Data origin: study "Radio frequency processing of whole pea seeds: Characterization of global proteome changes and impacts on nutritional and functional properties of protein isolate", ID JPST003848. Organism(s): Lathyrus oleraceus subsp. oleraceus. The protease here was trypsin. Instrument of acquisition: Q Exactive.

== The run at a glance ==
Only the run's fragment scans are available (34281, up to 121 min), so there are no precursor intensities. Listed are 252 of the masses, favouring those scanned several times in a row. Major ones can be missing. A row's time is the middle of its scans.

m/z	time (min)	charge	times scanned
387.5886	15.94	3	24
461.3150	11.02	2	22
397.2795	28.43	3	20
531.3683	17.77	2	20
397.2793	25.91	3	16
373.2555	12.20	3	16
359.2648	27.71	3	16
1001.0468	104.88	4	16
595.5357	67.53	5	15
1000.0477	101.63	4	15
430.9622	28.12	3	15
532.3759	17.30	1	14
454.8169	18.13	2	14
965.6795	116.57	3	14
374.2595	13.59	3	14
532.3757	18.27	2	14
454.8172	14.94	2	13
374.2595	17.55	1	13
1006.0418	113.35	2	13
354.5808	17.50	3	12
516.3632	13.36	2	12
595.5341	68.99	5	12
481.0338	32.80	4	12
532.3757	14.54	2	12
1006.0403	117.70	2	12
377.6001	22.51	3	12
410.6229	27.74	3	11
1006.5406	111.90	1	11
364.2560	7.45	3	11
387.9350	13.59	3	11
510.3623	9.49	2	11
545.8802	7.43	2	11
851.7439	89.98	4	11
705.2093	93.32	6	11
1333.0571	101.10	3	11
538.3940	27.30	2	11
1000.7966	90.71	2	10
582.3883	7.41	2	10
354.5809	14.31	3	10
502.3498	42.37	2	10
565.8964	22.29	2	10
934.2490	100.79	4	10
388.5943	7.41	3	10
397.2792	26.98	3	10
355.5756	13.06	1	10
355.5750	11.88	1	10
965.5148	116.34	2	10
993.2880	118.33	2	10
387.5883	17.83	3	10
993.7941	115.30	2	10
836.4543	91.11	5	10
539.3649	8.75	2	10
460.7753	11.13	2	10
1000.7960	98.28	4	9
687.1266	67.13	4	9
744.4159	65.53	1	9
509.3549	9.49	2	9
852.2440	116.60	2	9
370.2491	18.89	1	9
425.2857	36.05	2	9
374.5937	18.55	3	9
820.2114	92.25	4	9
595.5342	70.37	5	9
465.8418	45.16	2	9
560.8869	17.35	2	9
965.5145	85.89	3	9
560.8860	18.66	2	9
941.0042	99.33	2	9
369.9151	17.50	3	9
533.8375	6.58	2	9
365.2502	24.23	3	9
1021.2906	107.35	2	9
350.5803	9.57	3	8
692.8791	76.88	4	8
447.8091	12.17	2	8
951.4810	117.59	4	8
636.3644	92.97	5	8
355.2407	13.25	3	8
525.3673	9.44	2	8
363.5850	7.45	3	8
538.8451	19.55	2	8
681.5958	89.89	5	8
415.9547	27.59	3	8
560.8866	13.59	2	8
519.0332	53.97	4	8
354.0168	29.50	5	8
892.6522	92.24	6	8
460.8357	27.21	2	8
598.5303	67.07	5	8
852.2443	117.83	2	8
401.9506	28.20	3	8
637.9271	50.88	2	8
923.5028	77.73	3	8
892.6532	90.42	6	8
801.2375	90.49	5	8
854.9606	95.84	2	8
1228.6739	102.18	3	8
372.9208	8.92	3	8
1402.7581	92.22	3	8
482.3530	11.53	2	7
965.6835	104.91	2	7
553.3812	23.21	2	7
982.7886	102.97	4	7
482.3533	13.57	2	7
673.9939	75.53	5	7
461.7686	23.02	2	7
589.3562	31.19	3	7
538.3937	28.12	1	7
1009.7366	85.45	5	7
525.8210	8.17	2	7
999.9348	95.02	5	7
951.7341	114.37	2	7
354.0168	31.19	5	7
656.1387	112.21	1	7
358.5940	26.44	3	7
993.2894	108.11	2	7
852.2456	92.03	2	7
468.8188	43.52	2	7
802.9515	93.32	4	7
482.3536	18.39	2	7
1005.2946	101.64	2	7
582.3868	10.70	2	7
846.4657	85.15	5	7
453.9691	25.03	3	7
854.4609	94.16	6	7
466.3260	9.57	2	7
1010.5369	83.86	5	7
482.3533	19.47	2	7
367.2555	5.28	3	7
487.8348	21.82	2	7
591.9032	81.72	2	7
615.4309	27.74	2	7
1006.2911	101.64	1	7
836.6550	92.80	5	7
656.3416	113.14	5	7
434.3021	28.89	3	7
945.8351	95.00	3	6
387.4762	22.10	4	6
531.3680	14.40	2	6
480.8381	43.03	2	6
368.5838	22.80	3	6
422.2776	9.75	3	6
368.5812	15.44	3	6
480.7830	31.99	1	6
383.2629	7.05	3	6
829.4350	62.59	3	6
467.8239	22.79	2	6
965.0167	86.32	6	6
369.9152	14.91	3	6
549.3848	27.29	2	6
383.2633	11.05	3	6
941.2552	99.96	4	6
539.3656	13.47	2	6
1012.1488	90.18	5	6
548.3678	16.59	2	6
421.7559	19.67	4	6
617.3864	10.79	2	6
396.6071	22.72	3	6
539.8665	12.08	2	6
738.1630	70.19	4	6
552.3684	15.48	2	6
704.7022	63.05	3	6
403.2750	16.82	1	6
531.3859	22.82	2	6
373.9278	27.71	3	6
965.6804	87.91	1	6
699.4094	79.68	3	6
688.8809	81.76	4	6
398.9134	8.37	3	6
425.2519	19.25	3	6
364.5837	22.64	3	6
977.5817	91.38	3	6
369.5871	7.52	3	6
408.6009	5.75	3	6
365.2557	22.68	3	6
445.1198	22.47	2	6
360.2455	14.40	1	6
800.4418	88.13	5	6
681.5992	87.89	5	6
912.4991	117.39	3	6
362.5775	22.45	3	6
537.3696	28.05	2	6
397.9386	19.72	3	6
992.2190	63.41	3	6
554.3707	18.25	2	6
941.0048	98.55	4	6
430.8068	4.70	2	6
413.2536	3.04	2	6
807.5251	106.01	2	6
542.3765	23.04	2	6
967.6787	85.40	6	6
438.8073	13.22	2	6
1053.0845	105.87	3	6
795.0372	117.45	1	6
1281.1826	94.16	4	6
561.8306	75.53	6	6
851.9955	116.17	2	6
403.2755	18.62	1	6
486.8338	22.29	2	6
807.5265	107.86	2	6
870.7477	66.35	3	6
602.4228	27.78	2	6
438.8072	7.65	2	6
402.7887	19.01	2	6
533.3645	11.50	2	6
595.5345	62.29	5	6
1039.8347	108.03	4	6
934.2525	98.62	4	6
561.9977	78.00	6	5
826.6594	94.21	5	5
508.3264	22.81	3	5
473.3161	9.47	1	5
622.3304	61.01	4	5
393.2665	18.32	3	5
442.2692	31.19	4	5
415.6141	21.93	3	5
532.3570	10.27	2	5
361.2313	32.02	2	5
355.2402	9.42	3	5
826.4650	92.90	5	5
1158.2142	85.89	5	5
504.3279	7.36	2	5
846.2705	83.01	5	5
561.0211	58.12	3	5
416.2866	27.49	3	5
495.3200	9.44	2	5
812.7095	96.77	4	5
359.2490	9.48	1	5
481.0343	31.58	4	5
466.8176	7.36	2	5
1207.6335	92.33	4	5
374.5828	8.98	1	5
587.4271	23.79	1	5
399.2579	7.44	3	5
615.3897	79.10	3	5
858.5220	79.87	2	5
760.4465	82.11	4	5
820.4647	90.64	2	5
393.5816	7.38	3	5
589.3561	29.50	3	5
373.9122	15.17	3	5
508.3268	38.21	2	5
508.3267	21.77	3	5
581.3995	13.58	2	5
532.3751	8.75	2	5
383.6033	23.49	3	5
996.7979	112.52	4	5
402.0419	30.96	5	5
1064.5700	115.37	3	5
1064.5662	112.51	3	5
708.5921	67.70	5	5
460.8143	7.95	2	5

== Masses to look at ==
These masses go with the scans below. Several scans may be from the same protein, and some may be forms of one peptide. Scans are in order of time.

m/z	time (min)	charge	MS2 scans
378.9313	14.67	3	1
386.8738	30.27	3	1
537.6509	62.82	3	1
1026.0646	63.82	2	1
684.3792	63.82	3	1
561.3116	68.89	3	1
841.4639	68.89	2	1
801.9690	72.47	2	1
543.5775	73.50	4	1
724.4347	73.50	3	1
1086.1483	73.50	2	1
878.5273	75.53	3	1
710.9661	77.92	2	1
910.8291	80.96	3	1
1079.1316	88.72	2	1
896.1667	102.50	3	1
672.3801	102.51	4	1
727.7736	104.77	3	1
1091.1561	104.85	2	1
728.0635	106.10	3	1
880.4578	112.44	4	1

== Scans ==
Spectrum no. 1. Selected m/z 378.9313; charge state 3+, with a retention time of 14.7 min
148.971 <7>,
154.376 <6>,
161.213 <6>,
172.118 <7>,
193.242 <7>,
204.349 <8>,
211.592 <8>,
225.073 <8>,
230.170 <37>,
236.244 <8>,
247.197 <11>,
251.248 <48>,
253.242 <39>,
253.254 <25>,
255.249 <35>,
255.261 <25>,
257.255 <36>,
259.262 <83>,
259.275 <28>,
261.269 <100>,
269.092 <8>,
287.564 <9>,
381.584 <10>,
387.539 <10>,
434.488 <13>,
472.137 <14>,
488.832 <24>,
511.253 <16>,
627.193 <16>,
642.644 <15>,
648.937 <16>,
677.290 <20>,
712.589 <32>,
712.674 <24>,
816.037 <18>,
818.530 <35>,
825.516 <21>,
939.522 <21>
Call: no reliable match

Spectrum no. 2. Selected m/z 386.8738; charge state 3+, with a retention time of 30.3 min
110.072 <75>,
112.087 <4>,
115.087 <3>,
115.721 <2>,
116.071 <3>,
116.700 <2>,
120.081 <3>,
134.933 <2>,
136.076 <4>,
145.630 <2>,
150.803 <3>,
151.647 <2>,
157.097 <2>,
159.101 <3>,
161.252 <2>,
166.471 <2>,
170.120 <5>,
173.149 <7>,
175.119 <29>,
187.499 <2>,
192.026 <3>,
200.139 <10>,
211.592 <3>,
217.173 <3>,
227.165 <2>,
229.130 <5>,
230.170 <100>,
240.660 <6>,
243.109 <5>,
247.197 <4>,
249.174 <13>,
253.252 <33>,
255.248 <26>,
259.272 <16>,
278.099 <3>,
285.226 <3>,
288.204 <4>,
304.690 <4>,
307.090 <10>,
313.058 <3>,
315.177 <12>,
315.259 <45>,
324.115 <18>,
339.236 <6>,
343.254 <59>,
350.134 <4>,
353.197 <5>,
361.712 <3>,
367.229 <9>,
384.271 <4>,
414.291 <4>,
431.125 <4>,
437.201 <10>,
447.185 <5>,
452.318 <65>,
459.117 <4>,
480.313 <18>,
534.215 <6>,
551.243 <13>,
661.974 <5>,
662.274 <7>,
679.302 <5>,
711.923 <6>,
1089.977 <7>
Call: [+229.1629]-LHQNIC[+45.9877]R - high, 90%
Protein: phenylalanine--tRNA ligase (KIW84_041513, A0A9D4X9V9)
Peak annotations:
110.07: immonium H
112.09: immonium R-NH3
175.12: y1
230.17: intact tag
240.66: b2++
243.11: internal QN
304.69: b3++
307.09: y2-NH3
315.26: a1
324.12: y2
343.25: b1
353.20: b4-NH3++
361.71: b4++
437.20: y3
452.32: a2
480.31: b2
534.22: y4-NH3
551.24: y4
662.27: y5-NH3
679.30: y5

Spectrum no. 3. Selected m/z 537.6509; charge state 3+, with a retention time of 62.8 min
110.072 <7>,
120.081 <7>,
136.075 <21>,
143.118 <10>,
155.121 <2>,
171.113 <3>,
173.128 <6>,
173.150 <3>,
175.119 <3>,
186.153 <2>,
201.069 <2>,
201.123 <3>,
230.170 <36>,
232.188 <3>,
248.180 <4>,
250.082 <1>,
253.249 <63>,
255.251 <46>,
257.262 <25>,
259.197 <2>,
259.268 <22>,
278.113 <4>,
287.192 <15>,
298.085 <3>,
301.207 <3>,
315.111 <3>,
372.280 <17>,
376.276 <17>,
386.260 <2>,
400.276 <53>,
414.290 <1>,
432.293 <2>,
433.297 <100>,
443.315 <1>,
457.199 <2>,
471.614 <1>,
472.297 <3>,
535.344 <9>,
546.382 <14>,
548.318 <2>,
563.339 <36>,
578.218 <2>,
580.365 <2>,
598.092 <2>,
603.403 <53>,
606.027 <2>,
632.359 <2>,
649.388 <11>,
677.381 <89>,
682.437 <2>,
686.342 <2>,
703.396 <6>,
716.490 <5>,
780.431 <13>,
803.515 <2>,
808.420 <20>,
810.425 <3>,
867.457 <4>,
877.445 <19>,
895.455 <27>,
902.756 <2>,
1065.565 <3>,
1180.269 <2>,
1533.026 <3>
Call: [TMT6plex]-GIYNMSLGIGK[TMT6plex] - very high, 99%
Protein: Uncharacterized protein (KIW84_057173, A0A9D4X2J3)
Peak annotations:
136.08: immonium Y
143.12: internal LG-CO
171.11: internal LG
173.13: internal SL-CO
201.12: internal SL
230.17: intact tag
259.20: a1
278.11: internal YN
287.19: b1
372.28: a2
376.28: y1
400.28: b2
433.30: y2
535.34: a3
546.38: y3
563.34: b3
603.40: y4
649.39: a4
677.38: b4
716.49: y5
780.43: a5
803.52: y6
808.42: b5
867.46: a6
877.45: b6-H2O
895.46: b6
1065.57: b8

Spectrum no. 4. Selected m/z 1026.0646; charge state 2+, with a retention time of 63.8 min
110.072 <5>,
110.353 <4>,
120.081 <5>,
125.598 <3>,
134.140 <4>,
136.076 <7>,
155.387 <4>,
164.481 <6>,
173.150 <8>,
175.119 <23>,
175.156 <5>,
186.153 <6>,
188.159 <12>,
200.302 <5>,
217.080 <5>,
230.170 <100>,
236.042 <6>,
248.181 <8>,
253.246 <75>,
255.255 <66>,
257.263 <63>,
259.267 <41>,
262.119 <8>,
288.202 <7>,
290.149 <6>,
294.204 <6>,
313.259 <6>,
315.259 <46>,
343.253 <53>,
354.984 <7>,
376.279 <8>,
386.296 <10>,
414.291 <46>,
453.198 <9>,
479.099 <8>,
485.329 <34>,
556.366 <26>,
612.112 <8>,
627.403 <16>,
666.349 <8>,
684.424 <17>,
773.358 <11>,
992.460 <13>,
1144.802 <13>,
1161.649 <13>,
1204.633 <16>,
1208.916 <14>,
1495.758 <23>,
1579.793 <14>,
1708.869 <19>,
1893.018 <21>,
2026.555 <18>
Call: [TMT6plex]-IAAAAGYSGVAFNQNVLR - very high, 99%
Protein: glutamate N-acetyltransferase (KIW84_061833, A0A9D4W3I3)
Peak annotations:
120.08: immonium F
136.08: immonium Y
175.12: y1
230.17: intact tag
288.20: y2
315.26: a1
343.25: b1
386.30: a2
414.29: b2
485.33: b3
556.37: b4
627.40: b5
684.42: b6
1161.65: b11
1204.63: y11
1495.76: y14
1708.87: y17

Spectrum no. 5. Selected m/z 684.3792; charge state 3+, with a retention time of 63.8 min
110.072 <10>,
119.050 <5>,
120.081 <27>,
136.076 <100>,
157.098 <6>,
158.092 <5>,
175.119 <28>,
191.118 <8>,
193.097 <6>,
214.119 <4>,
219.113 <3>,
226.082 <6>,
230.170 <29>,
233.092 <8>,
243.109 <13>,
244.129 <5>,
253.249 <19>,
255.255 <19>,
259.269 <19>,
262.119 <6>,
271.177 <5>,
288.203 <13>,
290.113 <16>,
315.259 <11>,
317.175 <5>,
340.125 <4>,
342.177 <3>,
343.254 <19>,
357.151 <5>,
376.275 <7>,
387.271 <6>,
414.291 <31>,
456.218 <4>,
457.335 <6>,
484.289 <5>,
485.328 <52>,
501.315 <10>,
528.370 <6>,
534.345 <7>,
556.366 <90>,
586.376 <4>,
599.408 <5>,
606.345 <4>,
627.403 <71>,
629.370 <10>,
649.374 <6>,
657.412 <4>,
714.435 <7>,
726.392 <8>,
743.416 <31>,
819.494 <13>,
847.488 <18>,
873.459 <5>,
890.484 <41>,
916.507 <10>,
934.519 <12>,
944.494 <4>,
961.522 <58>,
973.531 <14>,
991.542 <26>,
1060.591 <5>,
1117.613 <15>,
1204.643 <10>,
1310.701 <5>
The same neutral mass as scan 4, in a different charge state and at about the same time. The peaks in common include that scan's b1, b2, b3, b4, b5, y1, y2 and y11.
Call: [TMT6plex]-IAAAAGYSGVAFNQNVLR - very high, 99%
Protein: glutamate N-acetyltransferase (KIW84_061833, A0A9D4W3I3)
Peak annotations:
120.08: immonium F
136.08: immonium Y
157.10: internal GV
158.09: y1-NH3
175.12: y1
191.12: internal AF-CO
214.12: internal NV
219.11: internal AF
230.17: intact tag
243.11: internal NQ
244.13: internal SGV
262.12: internal FN
271.18: y2-NH3
288.20: y2
315.26: a1
342.18: internal QNV
343.25: b1
357.15: internal NQN
387.27: y3
414.29: b2
456.22: internal NQNV
457.34: a3
484.29: y4-NH3
485.33: b3
501.32: y4
528.37: a4
556.37: b4
599.41: a5
627.40: b5
629.37: y5
726.39: y6-NH3
743.42: y6
819.49: a7
847.49: b7
873.46: y7-NH3
890.48: y7
916.51: b8-H2O
934.52: b8
944.49: y8-NH3
961.52: y8
973.53: b9-H2O
991.54: b9
1060.59: y9
1117.61: y10
1204.64: y11

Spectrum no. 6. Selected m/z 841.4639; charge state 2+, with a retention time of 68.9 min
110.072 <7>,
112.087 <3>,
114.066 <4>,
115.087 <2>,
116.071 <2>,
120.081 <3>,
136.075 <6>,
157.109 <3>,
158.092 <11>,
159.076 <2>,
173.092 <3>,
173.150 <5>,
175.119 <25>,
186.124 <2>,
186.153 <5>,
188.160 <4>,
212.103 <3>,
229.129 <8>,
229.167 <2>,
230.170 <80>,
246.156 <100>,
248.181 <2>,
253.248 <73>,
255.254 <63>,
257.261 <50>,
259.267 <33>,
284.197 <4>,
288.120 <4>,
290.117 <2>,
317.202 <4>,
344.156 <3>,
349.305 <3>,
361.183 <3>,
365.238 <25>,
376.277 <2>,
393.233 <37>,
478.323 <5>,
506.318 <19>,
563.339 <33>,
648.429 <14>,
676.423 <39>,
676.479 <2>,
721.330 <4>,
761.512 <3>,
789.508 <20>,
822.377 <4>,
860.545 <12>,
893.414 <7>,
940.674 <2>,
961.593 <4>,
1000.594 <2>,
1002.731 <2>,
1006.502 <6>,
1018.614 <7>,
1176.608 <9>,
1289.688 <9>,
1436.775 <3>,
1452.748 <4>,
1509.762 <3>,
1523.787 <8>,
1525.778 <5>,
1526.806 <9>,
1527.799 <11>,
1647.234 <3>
Call: [TMT6plex]-YLGLLATGMTADAR - very high, 99%
Protein: Proteasome subunit alpha type (KIW84_013565, A0A9D5BKT1)
Peak annotations:
112.09: immonium R-NH3
136.08: immonium Y
157.11: y1-H2O
158.09: y1-NH3
159.08: internal TG
173.09: internal AT
175.12: y1
229.13: y2-NH3
230.17: intact tag
246.16: y2
284.20: internal LGL
288.12: internal TAD
290.12: internal TGM
344.16: y3-NH3
361.18: y3
365.24: a1
393.23: b1
478.32: a2
506.32: b2
563.34: b3
648.43: a4
676.42: b4
721.33: y7
761.51: a5
789.51: b5
822.38: y8
860.55: b6
893.41: y9
961.59: b7
1000.59: b8-H2O
1006.50: y10
1018.61: b8
1176.61: y12
1289.69: y13
1436.78: b12

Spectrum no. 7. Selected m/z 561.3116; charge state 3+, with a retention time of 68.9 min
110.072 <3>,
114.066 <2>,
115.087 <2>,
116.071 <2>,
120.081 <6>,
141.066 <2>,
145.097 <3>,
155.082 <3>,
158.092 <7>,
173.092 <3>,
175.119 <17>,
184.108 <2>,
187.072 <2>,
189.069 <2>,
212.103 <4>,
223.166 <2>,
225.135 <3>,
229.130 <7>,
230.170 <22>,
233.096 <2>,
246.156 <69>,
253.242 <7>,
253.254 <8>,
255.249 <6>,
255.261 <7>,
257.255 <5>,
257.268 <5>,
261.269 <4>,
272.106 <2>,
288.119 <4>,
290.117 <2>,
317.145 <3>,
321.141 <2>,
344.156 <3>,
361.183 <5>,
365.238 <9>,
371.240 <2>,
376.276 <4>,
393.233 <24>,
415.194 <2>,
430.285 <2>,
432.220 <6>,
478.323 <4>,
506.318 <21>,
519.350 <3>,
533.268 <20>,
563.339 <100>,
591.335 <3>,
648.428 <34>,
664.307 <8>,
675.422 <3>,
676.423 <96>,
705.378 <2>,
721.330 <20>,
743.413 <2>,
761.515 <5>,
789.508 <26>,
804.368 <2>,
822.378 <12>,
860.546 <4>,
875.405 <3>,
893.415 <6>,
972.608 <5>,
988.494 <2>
The same neutral mass as scan 6, at another charge and at about the same time. Shared peaks include that scan's b5, b6, y1, y2, y3, y7, y8 and y9.
Call: [TMT6plex]-YLGLLATGMTADAR - very high, 99%
Protein: Proteasome subunit alpha type (KIW84_013565, A0A9D5BKT1)
Peak annotations:
145.10: internal AT-CO
155.08: internal AT-H2O
158.09: y1-NH3
173.09: internal AT
175.12: y1
187.07: internal AD
189.07: internal GM
229.13: y2-NH3
230.17: intact tag
233.10: internal MT
246.16: y2
272.11: internal TGM-H2O
288.12: internal TAD
290.12: internal TGM
344.16: y3-NH3
361.18: y3
365.24: a1
393.23: b1
415.19: y4-NH3
432.22: y4
478.32: a2
506.32: b2
533.27: y5
563.34: b3
648.43: a4
664.31: y6
676.42: b4
721.33: y7
761.52: a5
789.51: b5
804.37: y8-H2O
822.38: y8
860.55: b6
875.41: y9-H2O
893.42: y9
988.49: y10-H2O

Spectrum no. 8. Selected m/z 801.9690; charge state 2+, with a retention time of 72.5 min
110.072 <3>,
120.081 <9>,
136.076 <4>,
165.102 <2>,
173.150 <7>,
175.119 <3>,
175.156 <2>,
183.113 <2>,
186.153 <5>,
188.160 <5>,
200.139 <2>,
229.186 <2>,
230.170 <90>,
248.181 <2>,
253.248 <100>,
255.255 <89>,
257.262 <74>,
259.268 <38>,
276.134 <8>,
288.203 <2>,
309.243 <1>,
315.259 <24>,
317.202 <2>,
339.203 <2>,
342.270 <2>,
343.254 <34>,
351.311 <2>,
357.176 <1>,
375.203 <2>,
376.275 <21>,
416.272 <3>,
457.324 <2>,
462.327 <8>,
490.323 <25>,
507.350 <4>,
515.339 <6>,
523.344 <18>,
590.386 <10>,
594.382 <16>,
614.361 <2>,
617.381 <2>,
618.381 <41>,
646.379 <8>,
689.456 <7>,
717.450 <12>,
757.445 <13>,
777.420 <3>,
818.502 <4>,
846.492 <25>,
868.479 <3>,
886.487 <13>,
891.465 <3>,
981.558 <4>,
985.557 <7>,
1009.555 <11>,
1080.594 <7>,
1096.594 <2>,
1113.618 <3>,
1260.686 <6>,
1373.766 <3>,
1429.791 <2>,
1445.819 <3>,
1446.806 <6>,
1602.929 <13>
Call: [TMT6plex]-LFQVEYAFK[TMT6plex] - very high, 99%
Protein: Proteasome subunit alpha type (KIW84_013565, A0A9D5BKT1)
Peak annotations:
120.08: immonium F
136.08: immonium Y
230.17: intact tag
315.26: a1
343.25: b1
357.18: internal QVE
375.20: internal FQV
376.28: y1
462.33: a2
490.32: b2
523.34: y2
590.39: a3
594.38: y3
618.38: b3
689.46: a4
717.45: b4
757.45: y4
818.50: a5
846.49: b5
868.48: y5-H2O
886.49: y5
981.56: a6
985.56: y6
1009.56: b6
1080.59: b7
1096.59: y7-NH3
1113.62: y7
1260.69: y8
1602.93: p

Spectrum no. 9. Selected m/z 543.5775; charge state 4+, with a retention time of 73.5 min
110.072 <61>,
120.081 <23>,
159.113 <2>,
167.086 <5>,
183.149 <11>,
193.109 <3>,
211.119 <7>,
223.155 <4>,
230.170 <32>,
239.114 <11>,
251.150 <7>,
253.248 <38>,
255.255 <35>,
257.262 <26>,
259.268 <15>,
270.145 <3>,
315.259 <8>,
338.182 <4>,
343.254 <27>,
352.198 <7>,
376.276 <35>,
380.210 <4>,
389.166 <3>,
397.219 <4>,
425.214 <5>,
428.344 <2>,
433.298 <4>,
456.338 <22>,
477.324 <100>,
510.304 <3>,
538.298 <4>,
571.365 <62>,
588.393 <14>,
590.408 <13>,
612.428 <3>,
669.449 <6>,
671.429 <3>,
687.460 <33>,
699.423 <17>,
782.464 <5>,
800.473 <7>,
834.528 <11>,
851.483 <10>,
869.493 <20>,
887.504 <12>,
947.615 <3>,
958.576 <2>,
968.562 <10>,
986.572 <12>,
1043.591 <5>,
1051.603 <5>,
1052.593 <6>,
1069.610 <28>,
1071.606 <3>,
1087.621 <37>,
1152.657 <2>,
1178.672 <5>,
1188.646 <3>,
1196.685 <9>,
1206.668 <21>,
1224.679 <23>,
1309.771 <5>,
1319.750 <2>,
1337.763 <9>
Call: [TMT6plex]-LLDQTSVTHLFPITK[TMT6plex] - very high, 99%
Protein: Proteasome subunit alpha type (KIW84_013565, A0A9D5BKT1)
Peak annotations:
110.07: immonium H
120.08: immonium F
211.12: internal TH-CO
223.16: internal HL-CO
230.17: intact tag
239.11: internal TH
251.15: internal HL
315.26: a1
338.18: internal VTH
343.25: b1
352.20: internal THL
376.28: y1
425.21: internal SVTH
428.34: a2
456.34: b2
477.32: y2
571.37: b3
590.41: y3
669.45: y4-H2O
671.43: a4
687.46: y4
699.42: b4
782.46: b5-H2O
800.47: b5
834.53: y5
869.49: b6-H2O
887.50: b6
947.62: y6
958.58: a7
968.56: b7-H2O
986.57: b7
1069.61: b8-H2O
1087.62: b8
1196.69: a9
1206.67: b9-H2O
1224.68: b9
1309.77: a10
1319.75: b10-H2O
1337.76: b10

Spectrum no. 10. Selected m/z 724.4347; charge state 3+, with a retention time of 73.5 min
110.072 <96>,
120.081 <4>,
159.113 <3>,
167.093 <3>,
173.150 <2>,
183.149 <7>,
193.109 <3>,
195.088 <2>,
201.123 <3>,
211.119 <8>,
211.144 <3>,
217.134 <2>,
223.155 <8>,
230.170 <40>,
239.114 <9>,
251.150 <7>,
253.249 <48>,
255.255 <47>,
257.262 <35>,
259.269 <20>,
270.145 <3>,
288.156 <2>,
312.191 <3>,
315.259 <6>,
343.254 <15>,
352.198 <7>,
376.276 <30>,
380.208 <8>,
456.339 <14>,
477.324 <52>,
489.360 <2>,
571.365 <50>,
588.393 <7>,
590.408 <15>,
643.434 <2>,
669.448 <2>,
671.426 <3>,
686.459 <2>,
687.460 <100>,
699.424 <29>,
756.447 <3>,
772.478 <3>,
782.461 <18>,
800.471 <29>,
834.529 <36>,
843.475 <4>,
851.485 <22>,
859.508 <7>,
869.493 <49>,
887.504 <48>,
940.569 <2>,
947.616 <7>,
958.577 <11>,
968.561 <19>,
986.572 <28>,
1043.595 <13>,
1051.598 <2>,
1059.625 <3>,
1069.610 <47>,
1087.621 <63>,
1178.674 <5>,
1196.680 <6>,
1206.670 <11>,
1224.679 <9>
Same neutral mass as scan 9, at another charge and at about the same time. Recurring here: that scan's b8, b9, y1, y2, y3, y4, y5 and y6.
Call: [TMT6plex]-LLDQTSVTHLFPITK[TMT6plex] - very high, 99%
Protein: Proteasome subunit alpha type (KIW84_013565, A0A9D5BKT1)
Peak annotations:
110.07: immonium H
120.08: immonium F
183.15: internal PI-CO
201.12: internal VT
211.12: internal TH-CO
211.14: internal PI
223.16: internal HL-CO
230.17: intact tag
239.11: internal TH
251.15: internal HL
270.15: internal TSV-H2O
288.16: internal TSV
312.19: internal PIT
315.26: a1
343.25: b1
352.20: internal THL
376.28: y1
456.34: b2
477.32: y2
571.37: b3
590.41: y3
669.45: y4-H2O
671.43: a4
687.46: y4
699.42: b4
772.48: a5
782.46: b5-H2O
800.47: b5
834.53: y5
859.51: a6
869.49: b6-H2O
887.50: b6
947.62: y6
958.58: a7
968.56: b7-H2O
986.57: b7
1059.63: a8
1069.61: b8-H2O
1087.62: b8
1196.68: a9
1206.67: b9-H2O
1224.68: b9

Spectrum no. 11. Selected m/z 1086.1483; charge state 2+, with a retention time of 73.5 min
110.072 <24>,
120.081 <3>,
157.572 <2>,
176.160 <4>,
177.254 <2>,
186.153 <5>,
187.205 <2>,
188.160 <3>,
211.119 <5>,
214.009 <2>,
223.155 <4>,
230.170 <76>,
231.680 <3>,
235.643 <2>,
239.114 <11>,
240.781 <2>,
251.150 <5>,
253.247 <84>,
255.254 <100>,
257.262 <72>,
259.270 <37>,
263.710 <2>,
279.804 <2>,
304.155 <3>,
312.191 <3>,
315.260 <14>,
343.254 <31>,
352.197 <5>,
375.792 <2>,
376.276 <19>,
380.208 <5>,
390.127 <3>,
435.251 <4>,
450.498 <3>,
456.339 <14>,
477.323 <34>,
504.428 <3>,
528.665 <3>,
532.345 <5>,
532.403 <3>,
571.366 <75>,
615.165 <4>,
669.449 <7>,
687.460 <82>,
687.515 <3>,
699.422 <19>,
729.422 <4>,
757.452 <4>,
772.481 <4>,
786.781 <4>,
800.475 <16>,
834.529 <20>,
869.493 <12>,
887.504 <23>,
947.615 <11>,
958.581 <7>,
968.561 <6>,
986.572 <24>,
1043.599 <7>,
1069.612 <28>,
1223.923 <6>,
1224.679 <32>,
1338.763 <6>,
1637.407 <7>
The same neutral mass as scan 10, in a different charge state and at about the same time. Shared peaks include that scan's b6, b7, b9, y1, y2, y4, y5 and y6.
Call: [TMT6plex]-LLDQTSVTHLFPITK[TMT6plex] - very high, 99%
Protein: Proteasome subunit alpha type (KIW84_013565, A0A9D5BKT1)
Peak annotations:
110.07: immonium H
120.08: immonium F
211.12: internal TH-CO
223.16: internal HL-CO
230.17: intact tag
239.11: internal TH
251.15: internal HL
312.19: internal PIT
315.26: a1
343.25: b1
352.20: internal THL
376.28: y1
456.34: b2
477.32: y2
571.37: b3
669.45: y4-H2O
687.46: y4
699.42: b4
772.48: a5
800.48: b5
834.53: y5
869.49: b6-H2O
887.50: b6
947.62: y6
958.58: a7
968.56: b7-H2O
986.57: b7
1069.61: b8-H2O
1224.68: b9

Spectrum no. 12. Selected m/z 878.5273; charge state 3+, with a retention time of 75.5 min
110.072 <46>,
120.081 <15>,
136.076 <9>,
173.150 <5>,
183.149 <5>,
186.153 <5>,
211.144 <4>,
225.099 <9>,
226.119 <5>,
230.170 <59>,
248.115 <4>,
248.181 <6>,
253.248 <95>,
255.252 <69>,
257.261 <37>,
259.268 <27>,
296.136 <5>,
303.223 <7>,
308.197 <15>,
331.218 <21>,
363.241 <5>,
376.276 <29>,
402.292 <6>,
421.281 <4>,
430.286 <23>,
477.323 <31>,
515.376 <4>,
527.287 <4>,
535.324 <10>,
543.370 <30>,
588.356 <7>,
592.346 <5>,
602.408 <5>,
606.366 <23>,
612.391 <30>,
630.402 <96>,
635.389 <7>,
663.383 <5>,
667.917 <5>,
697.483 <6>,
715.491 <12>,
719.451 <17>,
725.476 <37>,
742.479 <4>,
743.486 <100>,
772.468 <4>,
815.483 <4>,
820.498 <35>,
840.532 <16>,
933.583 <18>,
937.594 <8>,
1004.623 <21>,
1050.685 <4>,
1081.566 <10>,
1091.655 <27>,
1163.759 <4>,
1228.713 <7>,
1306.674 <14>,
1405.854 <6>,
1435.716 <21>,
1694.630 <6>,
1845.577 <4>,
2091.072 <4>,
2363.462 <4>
Call: [TMT6plex]-TVLSLPPIINGAHSAITLETK[TMT6plex] - very high, 99%
Protein: phenylalanine--tRNA ligase (KIW84_041513, A0A9D4X9V9)
Peak annotations:
110.07: immonium H
183.15: internal LP-CO
211.14: internal LP
225.10: internal HS
230.17: intact tag
296.14: internal AHS
303.22: a1
308.20: internal LPP
331.22: b1
376.28: y1
402.29: a2
421.28: internal LPPI
430.29: b2
477.32: y2
515.38: a3
535.32: internal PPIIN
543.37: b3
588.36: y3-H2O
592.35: internal PPIING
602.41: a4
606.37: y3
612.39: b4-H2O
630.40: b4
715.49: a5
719.45: y4
725.48: b5-H2O
743.49: b5
815.48: b14++
820.50: y5
840.53: b6
933.58: y6
937.59: b7
1004.62: y7
1050.69: b8
1091.66: y8
1163.76: b9
1228.71: y9
1405.85: b12

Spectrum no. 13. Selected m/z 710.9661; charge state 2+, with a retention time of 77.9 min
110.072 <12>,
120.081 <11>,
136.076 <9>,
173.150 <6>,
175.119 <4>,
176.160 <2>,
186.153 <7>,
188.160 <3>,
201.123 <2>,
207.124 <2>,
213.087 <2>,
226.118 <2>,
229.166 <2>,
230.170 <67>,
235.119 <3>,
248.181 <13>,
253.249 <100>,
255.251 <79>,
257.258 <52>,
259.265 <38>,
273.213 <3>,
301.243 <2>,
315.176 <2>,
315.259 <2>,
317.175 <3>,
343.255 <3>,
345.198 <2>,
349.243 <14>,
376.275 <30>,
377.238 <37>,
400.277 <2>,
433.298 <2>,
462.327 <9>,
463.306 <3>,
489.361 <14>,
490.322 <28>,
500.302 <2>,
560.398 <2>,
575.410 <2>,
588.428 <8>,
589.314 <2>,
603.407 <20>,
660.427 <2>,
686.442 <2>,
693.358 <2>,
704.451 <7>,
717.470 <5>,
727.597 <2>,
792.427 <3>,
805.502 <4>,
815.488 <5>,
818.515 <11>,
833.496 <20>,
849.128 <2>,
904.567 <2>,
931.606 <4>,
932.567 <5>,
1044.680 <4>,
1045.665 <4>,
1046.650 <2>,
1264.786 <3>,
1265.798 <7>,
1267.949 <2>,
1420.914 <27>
Call: [TMT6plex]-FLLTEVLK[TMT6plex] - very high, 99%
Protein: Beta-glucosidase (KIW84_054576, A0A9D5AIJ7)
Peak annotations:
120.08: immonium F
230.17: intact tag
349.24: a1
376.28: y1
377.24: b1
462.33: a2
489.36: y2
490.32: b2
575.41: a3
588.43: y3
603.41: b3
686.44: b4-H2O
704.45: b4
717.47: y4
805.50: a5
815.49: b5-H2O
818.52: y5
833.50: b5
904.57: a6
931.61: y6
932.57: b6
1044.68: y7
1420.91: p

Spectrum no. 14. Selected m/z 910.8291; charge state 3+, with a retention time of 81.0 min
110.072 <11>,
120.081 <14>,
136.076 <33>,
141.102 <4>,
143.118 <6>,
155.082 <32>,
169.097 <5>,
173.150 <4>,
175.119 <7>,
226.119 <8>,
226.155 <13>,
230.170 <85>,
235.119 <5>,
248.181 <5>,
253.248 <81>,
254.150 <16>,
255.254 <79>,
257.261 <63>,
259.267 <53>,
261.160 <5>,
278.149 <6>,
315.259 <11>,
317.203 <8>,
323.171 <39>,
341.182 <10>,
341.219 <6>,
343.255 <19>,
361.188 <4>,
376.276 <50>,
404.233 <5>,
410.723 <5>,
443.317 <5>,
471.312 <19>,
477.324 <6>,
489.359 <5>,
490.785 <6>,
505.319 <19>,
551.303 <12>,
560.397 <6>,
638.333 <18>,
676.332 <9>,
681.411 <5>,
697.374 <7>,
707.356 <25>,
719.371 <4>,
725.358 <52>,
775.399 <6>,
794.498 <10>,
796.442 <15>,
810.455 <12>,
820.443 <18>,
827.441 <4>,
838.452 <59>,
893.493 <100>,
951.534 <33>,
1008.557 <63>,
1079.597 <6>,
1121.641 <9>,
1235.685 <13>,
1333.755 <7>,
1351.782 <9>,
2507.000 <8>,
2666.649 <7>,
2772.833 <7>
Call: [TMT6plex]-SSFSSILGIGGYPGVSVPAGYEK[TMT6plex] - very high, 99%
Protein: Amidase domain-containing protein (KIW84_071938, A0A9D4VKD1)
Peak annotations:
120.08: immonium F
136.08: immonium Y
141.10: internal PA-CO
155.08: internal PG
169.10: internal PA
226.12: internal PAG
230.17: intact tag
254.15: internal PGV
317.20: b1
341.18: internal PGVS
341.22: internal LGIG
376.28: y1
404.23: b2
505.32: y2
551.30: b3
638.33: b4
707.36: b5-H2O
796.44: y5
810.46: a6
820.44: b6-H2O
838.45: b6
893.49: y6
951.53: b7
1008.56: b8
1079.60: y8
1121.64: b9
1235.69: b11

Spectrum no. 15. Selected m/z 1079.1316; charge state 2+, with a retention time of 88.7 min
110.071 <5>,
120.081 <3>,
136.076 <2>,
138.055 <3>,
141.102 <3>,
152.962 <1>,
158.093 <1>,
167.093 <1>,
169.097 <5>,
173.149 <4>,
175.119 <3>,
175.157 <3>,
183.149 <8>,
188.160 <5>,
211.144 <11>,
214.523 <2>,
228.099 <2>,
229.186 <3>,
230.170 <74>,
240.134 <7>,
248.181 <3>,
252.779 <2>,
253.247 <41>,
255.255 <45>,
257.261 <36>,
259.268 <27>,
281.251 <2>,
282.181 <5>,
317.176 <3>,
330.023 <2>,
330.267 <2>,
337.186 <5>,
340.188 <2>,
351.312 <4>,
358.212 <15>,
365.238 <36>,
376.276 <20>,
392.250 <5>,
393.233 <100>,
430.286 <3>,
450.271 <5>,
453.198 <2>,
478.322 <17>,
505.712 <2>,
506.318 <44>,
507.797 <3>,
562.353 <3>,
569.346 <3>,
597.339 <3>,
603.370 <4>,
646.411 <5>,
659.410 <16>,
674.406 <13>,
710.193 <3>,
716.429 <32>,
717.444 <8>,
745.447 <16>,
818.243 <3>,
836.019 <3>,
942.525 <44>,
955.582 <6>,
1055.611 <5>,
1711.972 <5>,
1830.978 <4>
Call: [TMT6plex]-YIPAAPIFLPEGPWK[TMT6plex] - very high, 99%
Protein: glutamate N-acetyltransferase (KIW84_061833, A0A9D4W3I3)
Peak annotations:
120.08: immonium F
136.08: immonium Y
141.10: internal PA-CO
169.10: internal PA
183.15: internal IP-CO
211.14: internal IP
230.17: intact tag
240.13: internal PAA
282.18: internal IPA
337.19: internal PAAP
340.19: internal LPE
358.21: internal PIF
365.24: a1
376.28: y1
393.23: b1
450.27: internal PAAPI
478.32: a2
506.32: b2
562.35: y2
597.34: internal PAAPIF
603.37: b3
646.41: a4
659.41: y3
674.41: b4
716.43: y4
745.45: b5
942.53: y6
955.58: b7
1055.61: y7

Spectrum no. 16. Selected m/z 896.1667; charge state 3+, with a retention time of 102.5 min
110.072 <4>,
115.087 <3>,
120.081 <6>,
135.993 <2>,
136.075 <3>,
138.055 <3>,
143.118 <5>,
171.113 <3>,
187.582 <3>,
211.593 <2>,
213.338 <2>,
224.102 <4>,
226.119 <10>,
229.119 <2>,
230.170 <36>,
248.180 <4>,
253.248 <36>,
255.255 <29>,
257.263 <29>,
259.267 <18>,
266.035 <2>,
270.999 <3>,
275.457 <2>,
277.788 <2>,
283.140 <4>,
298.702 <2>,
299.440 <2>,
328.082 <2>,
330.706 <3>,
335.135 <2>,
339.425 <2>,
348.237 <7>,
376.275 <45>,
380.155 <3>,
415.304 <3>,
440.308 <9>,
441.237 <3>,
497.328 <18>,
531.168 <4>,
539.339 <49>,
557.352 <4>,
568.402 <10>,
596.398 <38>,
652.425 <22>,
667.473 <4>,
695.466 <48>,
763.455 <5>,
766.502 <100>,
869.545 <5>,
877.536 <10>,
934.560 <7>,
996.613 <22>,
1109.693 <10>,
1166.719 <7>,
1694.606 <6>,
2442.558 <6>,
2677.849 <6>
Call: [TMT6plex]-PLGVVAMVLGIDDENGPQLYK[TMT6plex] - very high, 99%
Protein: Proteasome subunit alpha type (KIW84_013565, A0A9D5BKT1)
Peak annotations:
136.08: immonium Y
143.12: internal LG-CO
171.11: internal LG
226.12: internal PQ
229.12: internal ID
230.17: intact tag
283.14: internal GPQ
376.28: y1
440.31: b2
497.33: b3
539.34: y2
568.40: a4
596.40: b4
652.43: y3
667.47: a5
695.47: b5
763.46: y4-NH3
766.50: b6
877.54: y5
934.56: y6
996.61: b8
1109.69: b9
1166.72: b10

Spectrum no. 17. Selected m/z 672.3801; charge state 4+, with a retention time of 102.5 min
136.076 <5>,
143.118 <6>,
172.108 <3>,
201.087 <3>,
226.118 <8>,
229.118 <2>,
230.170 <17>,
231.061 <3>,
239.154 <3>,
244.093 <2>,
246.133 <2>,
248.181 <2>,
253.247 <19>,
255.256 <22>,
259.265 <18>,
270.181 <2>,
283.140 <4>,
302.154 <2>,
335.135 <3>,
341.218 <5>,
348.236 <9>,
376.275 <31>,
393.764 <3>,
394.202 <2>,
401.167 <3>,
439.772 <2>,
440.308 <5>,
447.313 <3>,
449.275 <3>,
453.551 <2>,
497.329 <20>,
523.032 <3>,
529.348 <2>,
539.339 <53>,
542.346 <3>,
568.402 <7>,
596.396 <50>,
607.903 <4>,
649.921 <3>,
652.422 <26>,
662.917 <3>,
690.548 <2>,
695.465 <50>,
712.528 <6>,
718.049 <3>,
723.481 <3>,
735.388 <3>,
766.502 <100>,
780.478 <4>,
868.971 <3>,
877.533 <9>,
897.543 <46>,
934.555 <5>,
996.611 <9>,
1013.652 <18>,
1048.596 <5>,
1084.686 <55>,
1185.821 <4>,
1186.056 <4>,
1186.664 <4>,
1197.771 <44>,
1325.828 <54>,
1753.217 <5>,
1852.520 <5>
Same neutral mass as scan 16, at another charge and at about the same time. Recurring here: that scan's b5, b6, b8, y1, y2, y3, y5 and y6.
Call: [TMT6plex]-PLGVVAMVLGIDDENGPQLYK[TMT6plex] - very high, 99%
Protein: Proteasome subunit alpha type (KIW84_013565, A0A9D5BKT1)
Peak annotations:
136.08: immonium Y
226.12: internal PQ
229.12: internal ID
230.17: intact tag
231.06: internal DD
244.09: internal EN
270.18: internal LGV
283.14: internal GPQ
302.15: internal VAM
376.28: y1
401.17: internal GIDD
440.31: b2
497.33: b3
539.34: y2
568.40: a4
596.40: b4
652.42: y3
695.47: b5
766.50: b6
780.48: y4
877.53: y5
897.54: b7
934.56: y6
996.61: b8
1048.60: y7

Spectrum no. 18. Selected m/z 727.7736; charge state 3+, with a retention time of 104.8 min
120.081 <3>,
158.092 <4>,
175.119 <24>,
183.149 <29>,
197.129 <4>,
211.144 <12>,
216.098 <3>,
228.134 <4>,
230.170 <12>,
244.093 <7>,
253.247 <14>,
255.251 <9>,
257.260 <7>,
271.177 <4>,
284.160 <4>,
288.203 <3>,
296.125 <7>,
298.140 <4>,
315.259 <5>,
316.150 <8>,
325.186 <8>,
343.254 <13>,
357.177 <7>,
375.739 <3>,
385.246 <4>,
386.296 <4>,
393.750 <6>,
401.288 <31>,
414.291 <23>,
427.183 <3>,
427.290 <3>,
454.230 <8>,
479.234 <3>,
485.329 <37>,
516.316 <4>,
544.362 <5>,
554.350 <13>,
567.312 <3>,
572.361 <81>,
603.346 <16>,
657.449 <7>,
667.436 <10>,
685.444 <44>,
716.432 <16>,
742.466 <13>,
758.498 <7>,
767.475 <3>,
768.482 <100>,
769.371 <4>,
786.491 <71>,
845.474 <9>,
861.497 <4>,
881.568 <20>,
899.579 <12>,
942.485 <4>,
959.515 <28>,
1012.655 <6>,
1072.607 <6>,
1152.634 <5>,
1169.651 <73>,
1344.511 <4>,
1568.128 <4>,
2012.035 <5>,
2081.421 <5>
Call: [TMT6plex]-LAASLTLLPLNELSDLIR - very high, 99%
Protein: phenylalanine--tRNA ligase (KIW84_041513, A0A9D4X9V9)
Peak annotations:
158.09: y1-NH3
175.12: y1
183.15: internal LP-CO
211.14: internal LP
216.10: internal NE-CO
228.13: internal LN
230.17: intact tag
244.09: internal NE
271.18: y2-NH3
288.20: y2
298.14: internal LSD-H2O
315.26: a1
316.15: internal LSD
325.19: internal PLN
343.25: b1
357.18: internal LNE
386.30: a2
401.29: y3
414.29: b2
454.23: internal PLNE
485.33: b3
516.32: y4
544.36: a4
554.35: b4-H2O
567.31: internal PLNEL
572.36: b4
603.35: y5
657.45: a5
667.44: b5-H2O
685.44: b5
716.43: y6
758.50: a6
768.48: b6-H2O
786.49: b6
845.47: y7
881.57: b7-H2O
899.58: b7
942.49: y8-NH3
959.52: y8
1012.66: b8
1072.61: y9
1152.63: y10-NH3
1169.65: y10

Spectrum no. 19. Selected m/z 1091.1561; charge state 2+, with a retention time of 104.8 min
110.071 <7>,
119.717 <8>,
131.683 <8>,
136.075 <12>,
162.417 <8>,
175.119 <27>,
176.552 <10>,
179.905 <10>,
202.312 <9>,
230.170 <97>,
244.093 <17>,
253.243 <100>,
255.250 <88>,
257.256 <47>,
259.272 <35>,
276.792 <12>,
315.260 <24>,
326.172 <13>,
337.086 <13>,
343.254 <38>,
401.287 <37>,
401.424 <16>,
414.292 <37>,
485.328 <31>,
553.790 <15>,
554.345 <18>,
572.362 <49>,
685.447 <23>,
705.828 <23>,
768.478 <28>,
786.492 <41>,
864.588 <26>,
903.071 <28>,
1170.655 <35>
Same neutral mass as scan 18, in a different charge state and at about the same time. The peaks in common include that scan's b1, b2, b3, b4, b5, b6, y1 and y3.
Call: [TMT6plex]-LAASLTLLPLNELSDLIR - high, 90%
Protein: phenylalanine--tRNA ligase (KIW84_041513, A0A9D4X9V9)
Peak annotations:
175.12: y1
230.17: intact tag
315.26: a1
343.25: b1
401.29: y3
414.29: b2
485.33: b3
554.35: b4-H2O
572.36: b4
685.45: b5
768.48: b6-H2O
786.49: b6

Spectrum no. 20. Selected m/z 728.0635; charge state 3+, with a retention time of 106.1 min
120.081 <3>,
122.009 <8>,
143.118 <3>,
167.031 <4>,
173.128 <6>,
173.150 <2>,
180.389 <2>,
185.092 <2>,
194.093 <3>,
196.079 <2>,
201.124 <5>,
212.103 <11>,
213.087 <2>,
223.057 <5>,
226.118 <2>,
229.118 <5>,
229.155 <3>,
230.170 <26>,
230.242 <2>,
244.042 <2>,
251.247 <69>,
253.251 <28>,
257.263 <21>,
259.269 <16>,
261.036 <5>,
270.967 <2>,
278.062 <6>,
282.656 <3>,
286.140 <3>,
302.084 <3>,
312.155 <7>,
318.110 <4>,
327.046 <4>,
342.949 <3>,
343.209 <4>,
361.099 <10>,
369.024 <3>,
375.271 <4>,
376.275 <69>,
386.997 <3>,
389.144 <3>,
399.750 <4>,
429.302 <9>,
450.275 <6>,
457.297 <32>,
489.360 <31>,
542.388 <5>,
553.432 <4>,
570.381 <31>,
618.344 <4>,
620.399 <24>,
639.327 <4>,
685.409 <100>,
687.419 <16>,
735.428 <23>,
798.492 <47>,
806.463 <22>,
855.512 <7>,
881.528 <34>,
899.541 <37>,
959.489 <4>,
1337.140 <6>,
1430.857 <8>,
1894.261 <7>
Call: [+229.1629]-NLLDLTC[+45.9877]QTVADMIK[+229.1629] - high, 90%
Protein: SKP1-like protein (KIW84_024449, A0A9D4YI13)
Peak annotations:
173.13: internal TV-CO
201.12: internal TV
229.12: internal LD
230.17: intact tag
278.06: internal C[+45.9877]Q
286.14: internal VAD
318.11: internal ADM
376.28: y1
429.30: a2
457.30: b2
489.36: y2
542.39: a3
570.38: b3
620.40: y3
685.41: b4
735.43: y4
798.49: b5
806.46: y5
881.53: b6-H2O
899.54: b6

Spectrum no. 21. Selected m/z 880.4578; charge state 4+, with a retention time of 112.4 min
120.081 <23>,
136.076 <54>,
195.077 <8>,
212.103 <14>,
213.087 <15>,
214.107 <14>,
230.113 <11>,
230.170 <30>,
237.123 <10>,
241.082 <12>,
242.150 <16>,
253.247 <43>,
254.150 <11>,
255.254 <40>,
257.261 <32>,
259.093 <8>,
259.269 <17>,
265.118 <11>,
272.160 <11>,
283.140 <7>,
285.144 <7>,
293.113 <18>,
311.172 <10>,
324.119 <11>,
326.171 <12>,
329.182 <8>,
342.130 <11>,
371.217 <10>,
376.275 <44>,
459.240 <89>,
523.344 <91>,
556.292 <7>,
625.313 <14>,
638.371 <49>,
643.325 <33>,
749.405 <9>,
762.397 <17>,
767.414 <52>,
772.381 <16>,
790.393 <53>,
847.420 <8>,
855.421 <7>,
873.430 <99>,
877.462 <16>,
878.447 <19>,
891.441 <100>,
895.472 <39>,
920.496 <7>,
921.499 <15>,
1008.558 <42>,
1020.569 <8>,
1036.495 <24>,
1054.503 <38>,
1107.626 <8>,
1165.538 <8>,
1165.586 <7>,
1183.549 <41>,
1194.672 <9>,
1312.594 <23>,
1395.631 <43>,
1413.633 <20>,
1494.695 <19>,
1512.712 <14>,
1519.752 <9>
Call: [TMT6plex]-NDPSFTYEETVQTAISALQSVLQEDFK[TMT6plex] - very high, 99%
Protein: Proteasome subunit alpha type (KIW84_013565, A0A9D5BKT1)
Peak annotations:
120.08: immonium F
136.08: immonium Y
212.10: internal QT-H2O
213.09: internal DP
230.11: internal QT
230.17: intact tag
237.12: internal TY-CO
241.08: internal EE-H2O
242.15: internal LQ
254.15: internal AIS-H2O
259.09: internal EE
265.12: internal TY
272.16: internal AIS
293.11: internal YE
311.17: internal TVQ-H2O
329.18: internal TVQ
376.28: y1
459.24: b2
523.34: y2
556.29: b3
625.31: b4-H2O
638.37: y3
643.33: b4
749.41: y4-H2O
762.40: a5
767.41: y4
772.38: b5-H2O
790.39: b5
873.43: b6-H2O
877.46: y5-H2O
878.45: y5-NH3
891.44: b6
895.47: y5
1008.56: y6
1036.50: b7-H2O
1054.50: b7
1107.63: y7
1165.54: b8-H2O
1183.55: b8
1312.59: b9
1395.63: b10-H2O
1413.63: b10
1494.70: b11-H2O
1512.71: b11

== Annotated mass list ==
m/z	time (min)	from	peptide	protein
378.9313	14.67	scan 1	unknown	-
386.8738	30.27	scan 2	[+229.1629]-LHQNIC[+45.9877]R	phenylalanine--tRNA ligase (A0A9D4X9V9)
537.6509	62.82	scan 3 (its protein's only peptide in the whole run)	[TMT6plex]-GIYNMSLGIGK[TMT6plex]	Uncharacterized protein (A0A9D4X2J3) (rests on one peptide)
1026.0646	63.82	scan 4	[TMT6plex]-IAAAAGYSGVAFNQNVLR	glutamate N-acetyltransferase (A0A9D4W3I3)
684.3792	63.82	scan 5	[TMT6plex]-IAAAAGYSGVAFNQNVLR	glutamate N-acetyltransferase (A0A9D4W3I3)
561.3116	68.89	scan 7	[TMT6plex]-YLGLLATGMTADAR	Proteasome subunit alpha type (A0A9D5BKT1)
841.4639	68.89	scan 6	[TMT6plex]-YLGLLATGMTADAR	Proteasome subunit alpha type (A0A9D5BKT1)
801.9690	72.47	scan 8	[TMT6plex]-LFQVEYAFK[TMT6plex]	Proteasome subunit alpha type (A0A9D5BKT1)
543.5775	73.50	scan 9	[TMT6plex]-LLDQTSVTHLFPITK[TMT6plex]	Proteasome subunit alpha type (A0A9D5BKT1)
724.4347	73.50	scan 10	[TMT6plex]-LLDQTSVTHLFPITK[TMT6plex]	Proteasome subunit alpha type (A0A9D5BKT1)
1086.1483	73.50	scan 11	[TMT6plex]-LLDQTSVTHLFPITK[TMT6plex]	Proteasome subunit alpha type (A0A9D5BKT1)
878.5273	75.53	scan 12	[TMT6plex]-TVLSLPPIINGAHSAITLETK[TMT6plex]	phenylalanine--tRNA ligase (A0A9D4X9V9)
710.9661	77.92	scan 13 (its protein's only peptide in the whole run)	[TMT6plex]-FLLTEVLK[TMT6plex]	Beta-glucosidase (A0A9D5AIJ7) (rests on one peptide)
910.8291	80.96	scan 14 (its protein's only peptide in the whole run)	[TMT6plex]-SSFSSILGIGGYPGVSVPAGYEK[TMT6plex]	Amidase domain-containing protein (A0A9D4VKD1) (rests on one peptide)
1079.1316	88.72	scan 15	[TMT6plex]-YIPAAPIFLPEGPWK[TMT6plex]	glutamate N-acetyltransferase (A0A9D4W3I3)
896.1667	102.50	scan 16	[TMT6plex]-PLGVVAMVLGIDDENGPQLYK[TMT6plex]	Proteasome subunit alpha type (A0A9D5BKT1)
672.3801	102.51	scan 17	[TMT6plex]-PLGVVAMVLGIDDENGPQLYK[TMT6plex]	Proteasome subunit alpha type (A0A9D5BKT1)
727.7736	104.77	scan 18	[TMT6plex]-LAASLTLLPLNELSDLIR	phenylalanine--tRNA ligase (A0A9D4X9V9)
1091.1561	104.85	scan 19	[TMT6plex]-LAASLTLLPLNELSDLIR	phenylalanine--tRNA ligase (A0A9D4X9V9)
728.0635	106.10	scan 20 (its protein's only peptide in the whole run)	[+229.1629]-NLLDLTC[+45.9877]QTVADMIK[+229.1629]	SKP1-like protein (A0A9D4YI13) (rests on one peptide)
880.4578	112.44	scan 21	[TMT6plex]-NDPSFTYEETVQTAISALQSVLQEDFK[TMT6plex]	Proteasome subunit alpha type (A0A9D5BKT1)

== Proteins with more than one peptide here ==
- Scans 2, 12, 18 and 19: 3 peptides of phenylalanine--tRNA ligase (KIW84_041513, A0A9D4X9V9). These scans cover residues 148-154, 231-251 and 396-413 of its 647 residues.
- Scans 4, 5 and 15: 2 peptides of glutamate N-acetyltransferase (KIW84_061833, A0A9D4W3I3). These scans cover residues 79-93 and 415-432 of its 501 residues.
- Scans 6, 7, 8, 9, 10, 11, 16, 17 and 21: 5 peptides of Proteasome subunit alpha type (KIW84_013565, A0A9D5BKT1). These scans cover residues 22-30, 60-88, 133-153 and 185-211 of its 246 residues.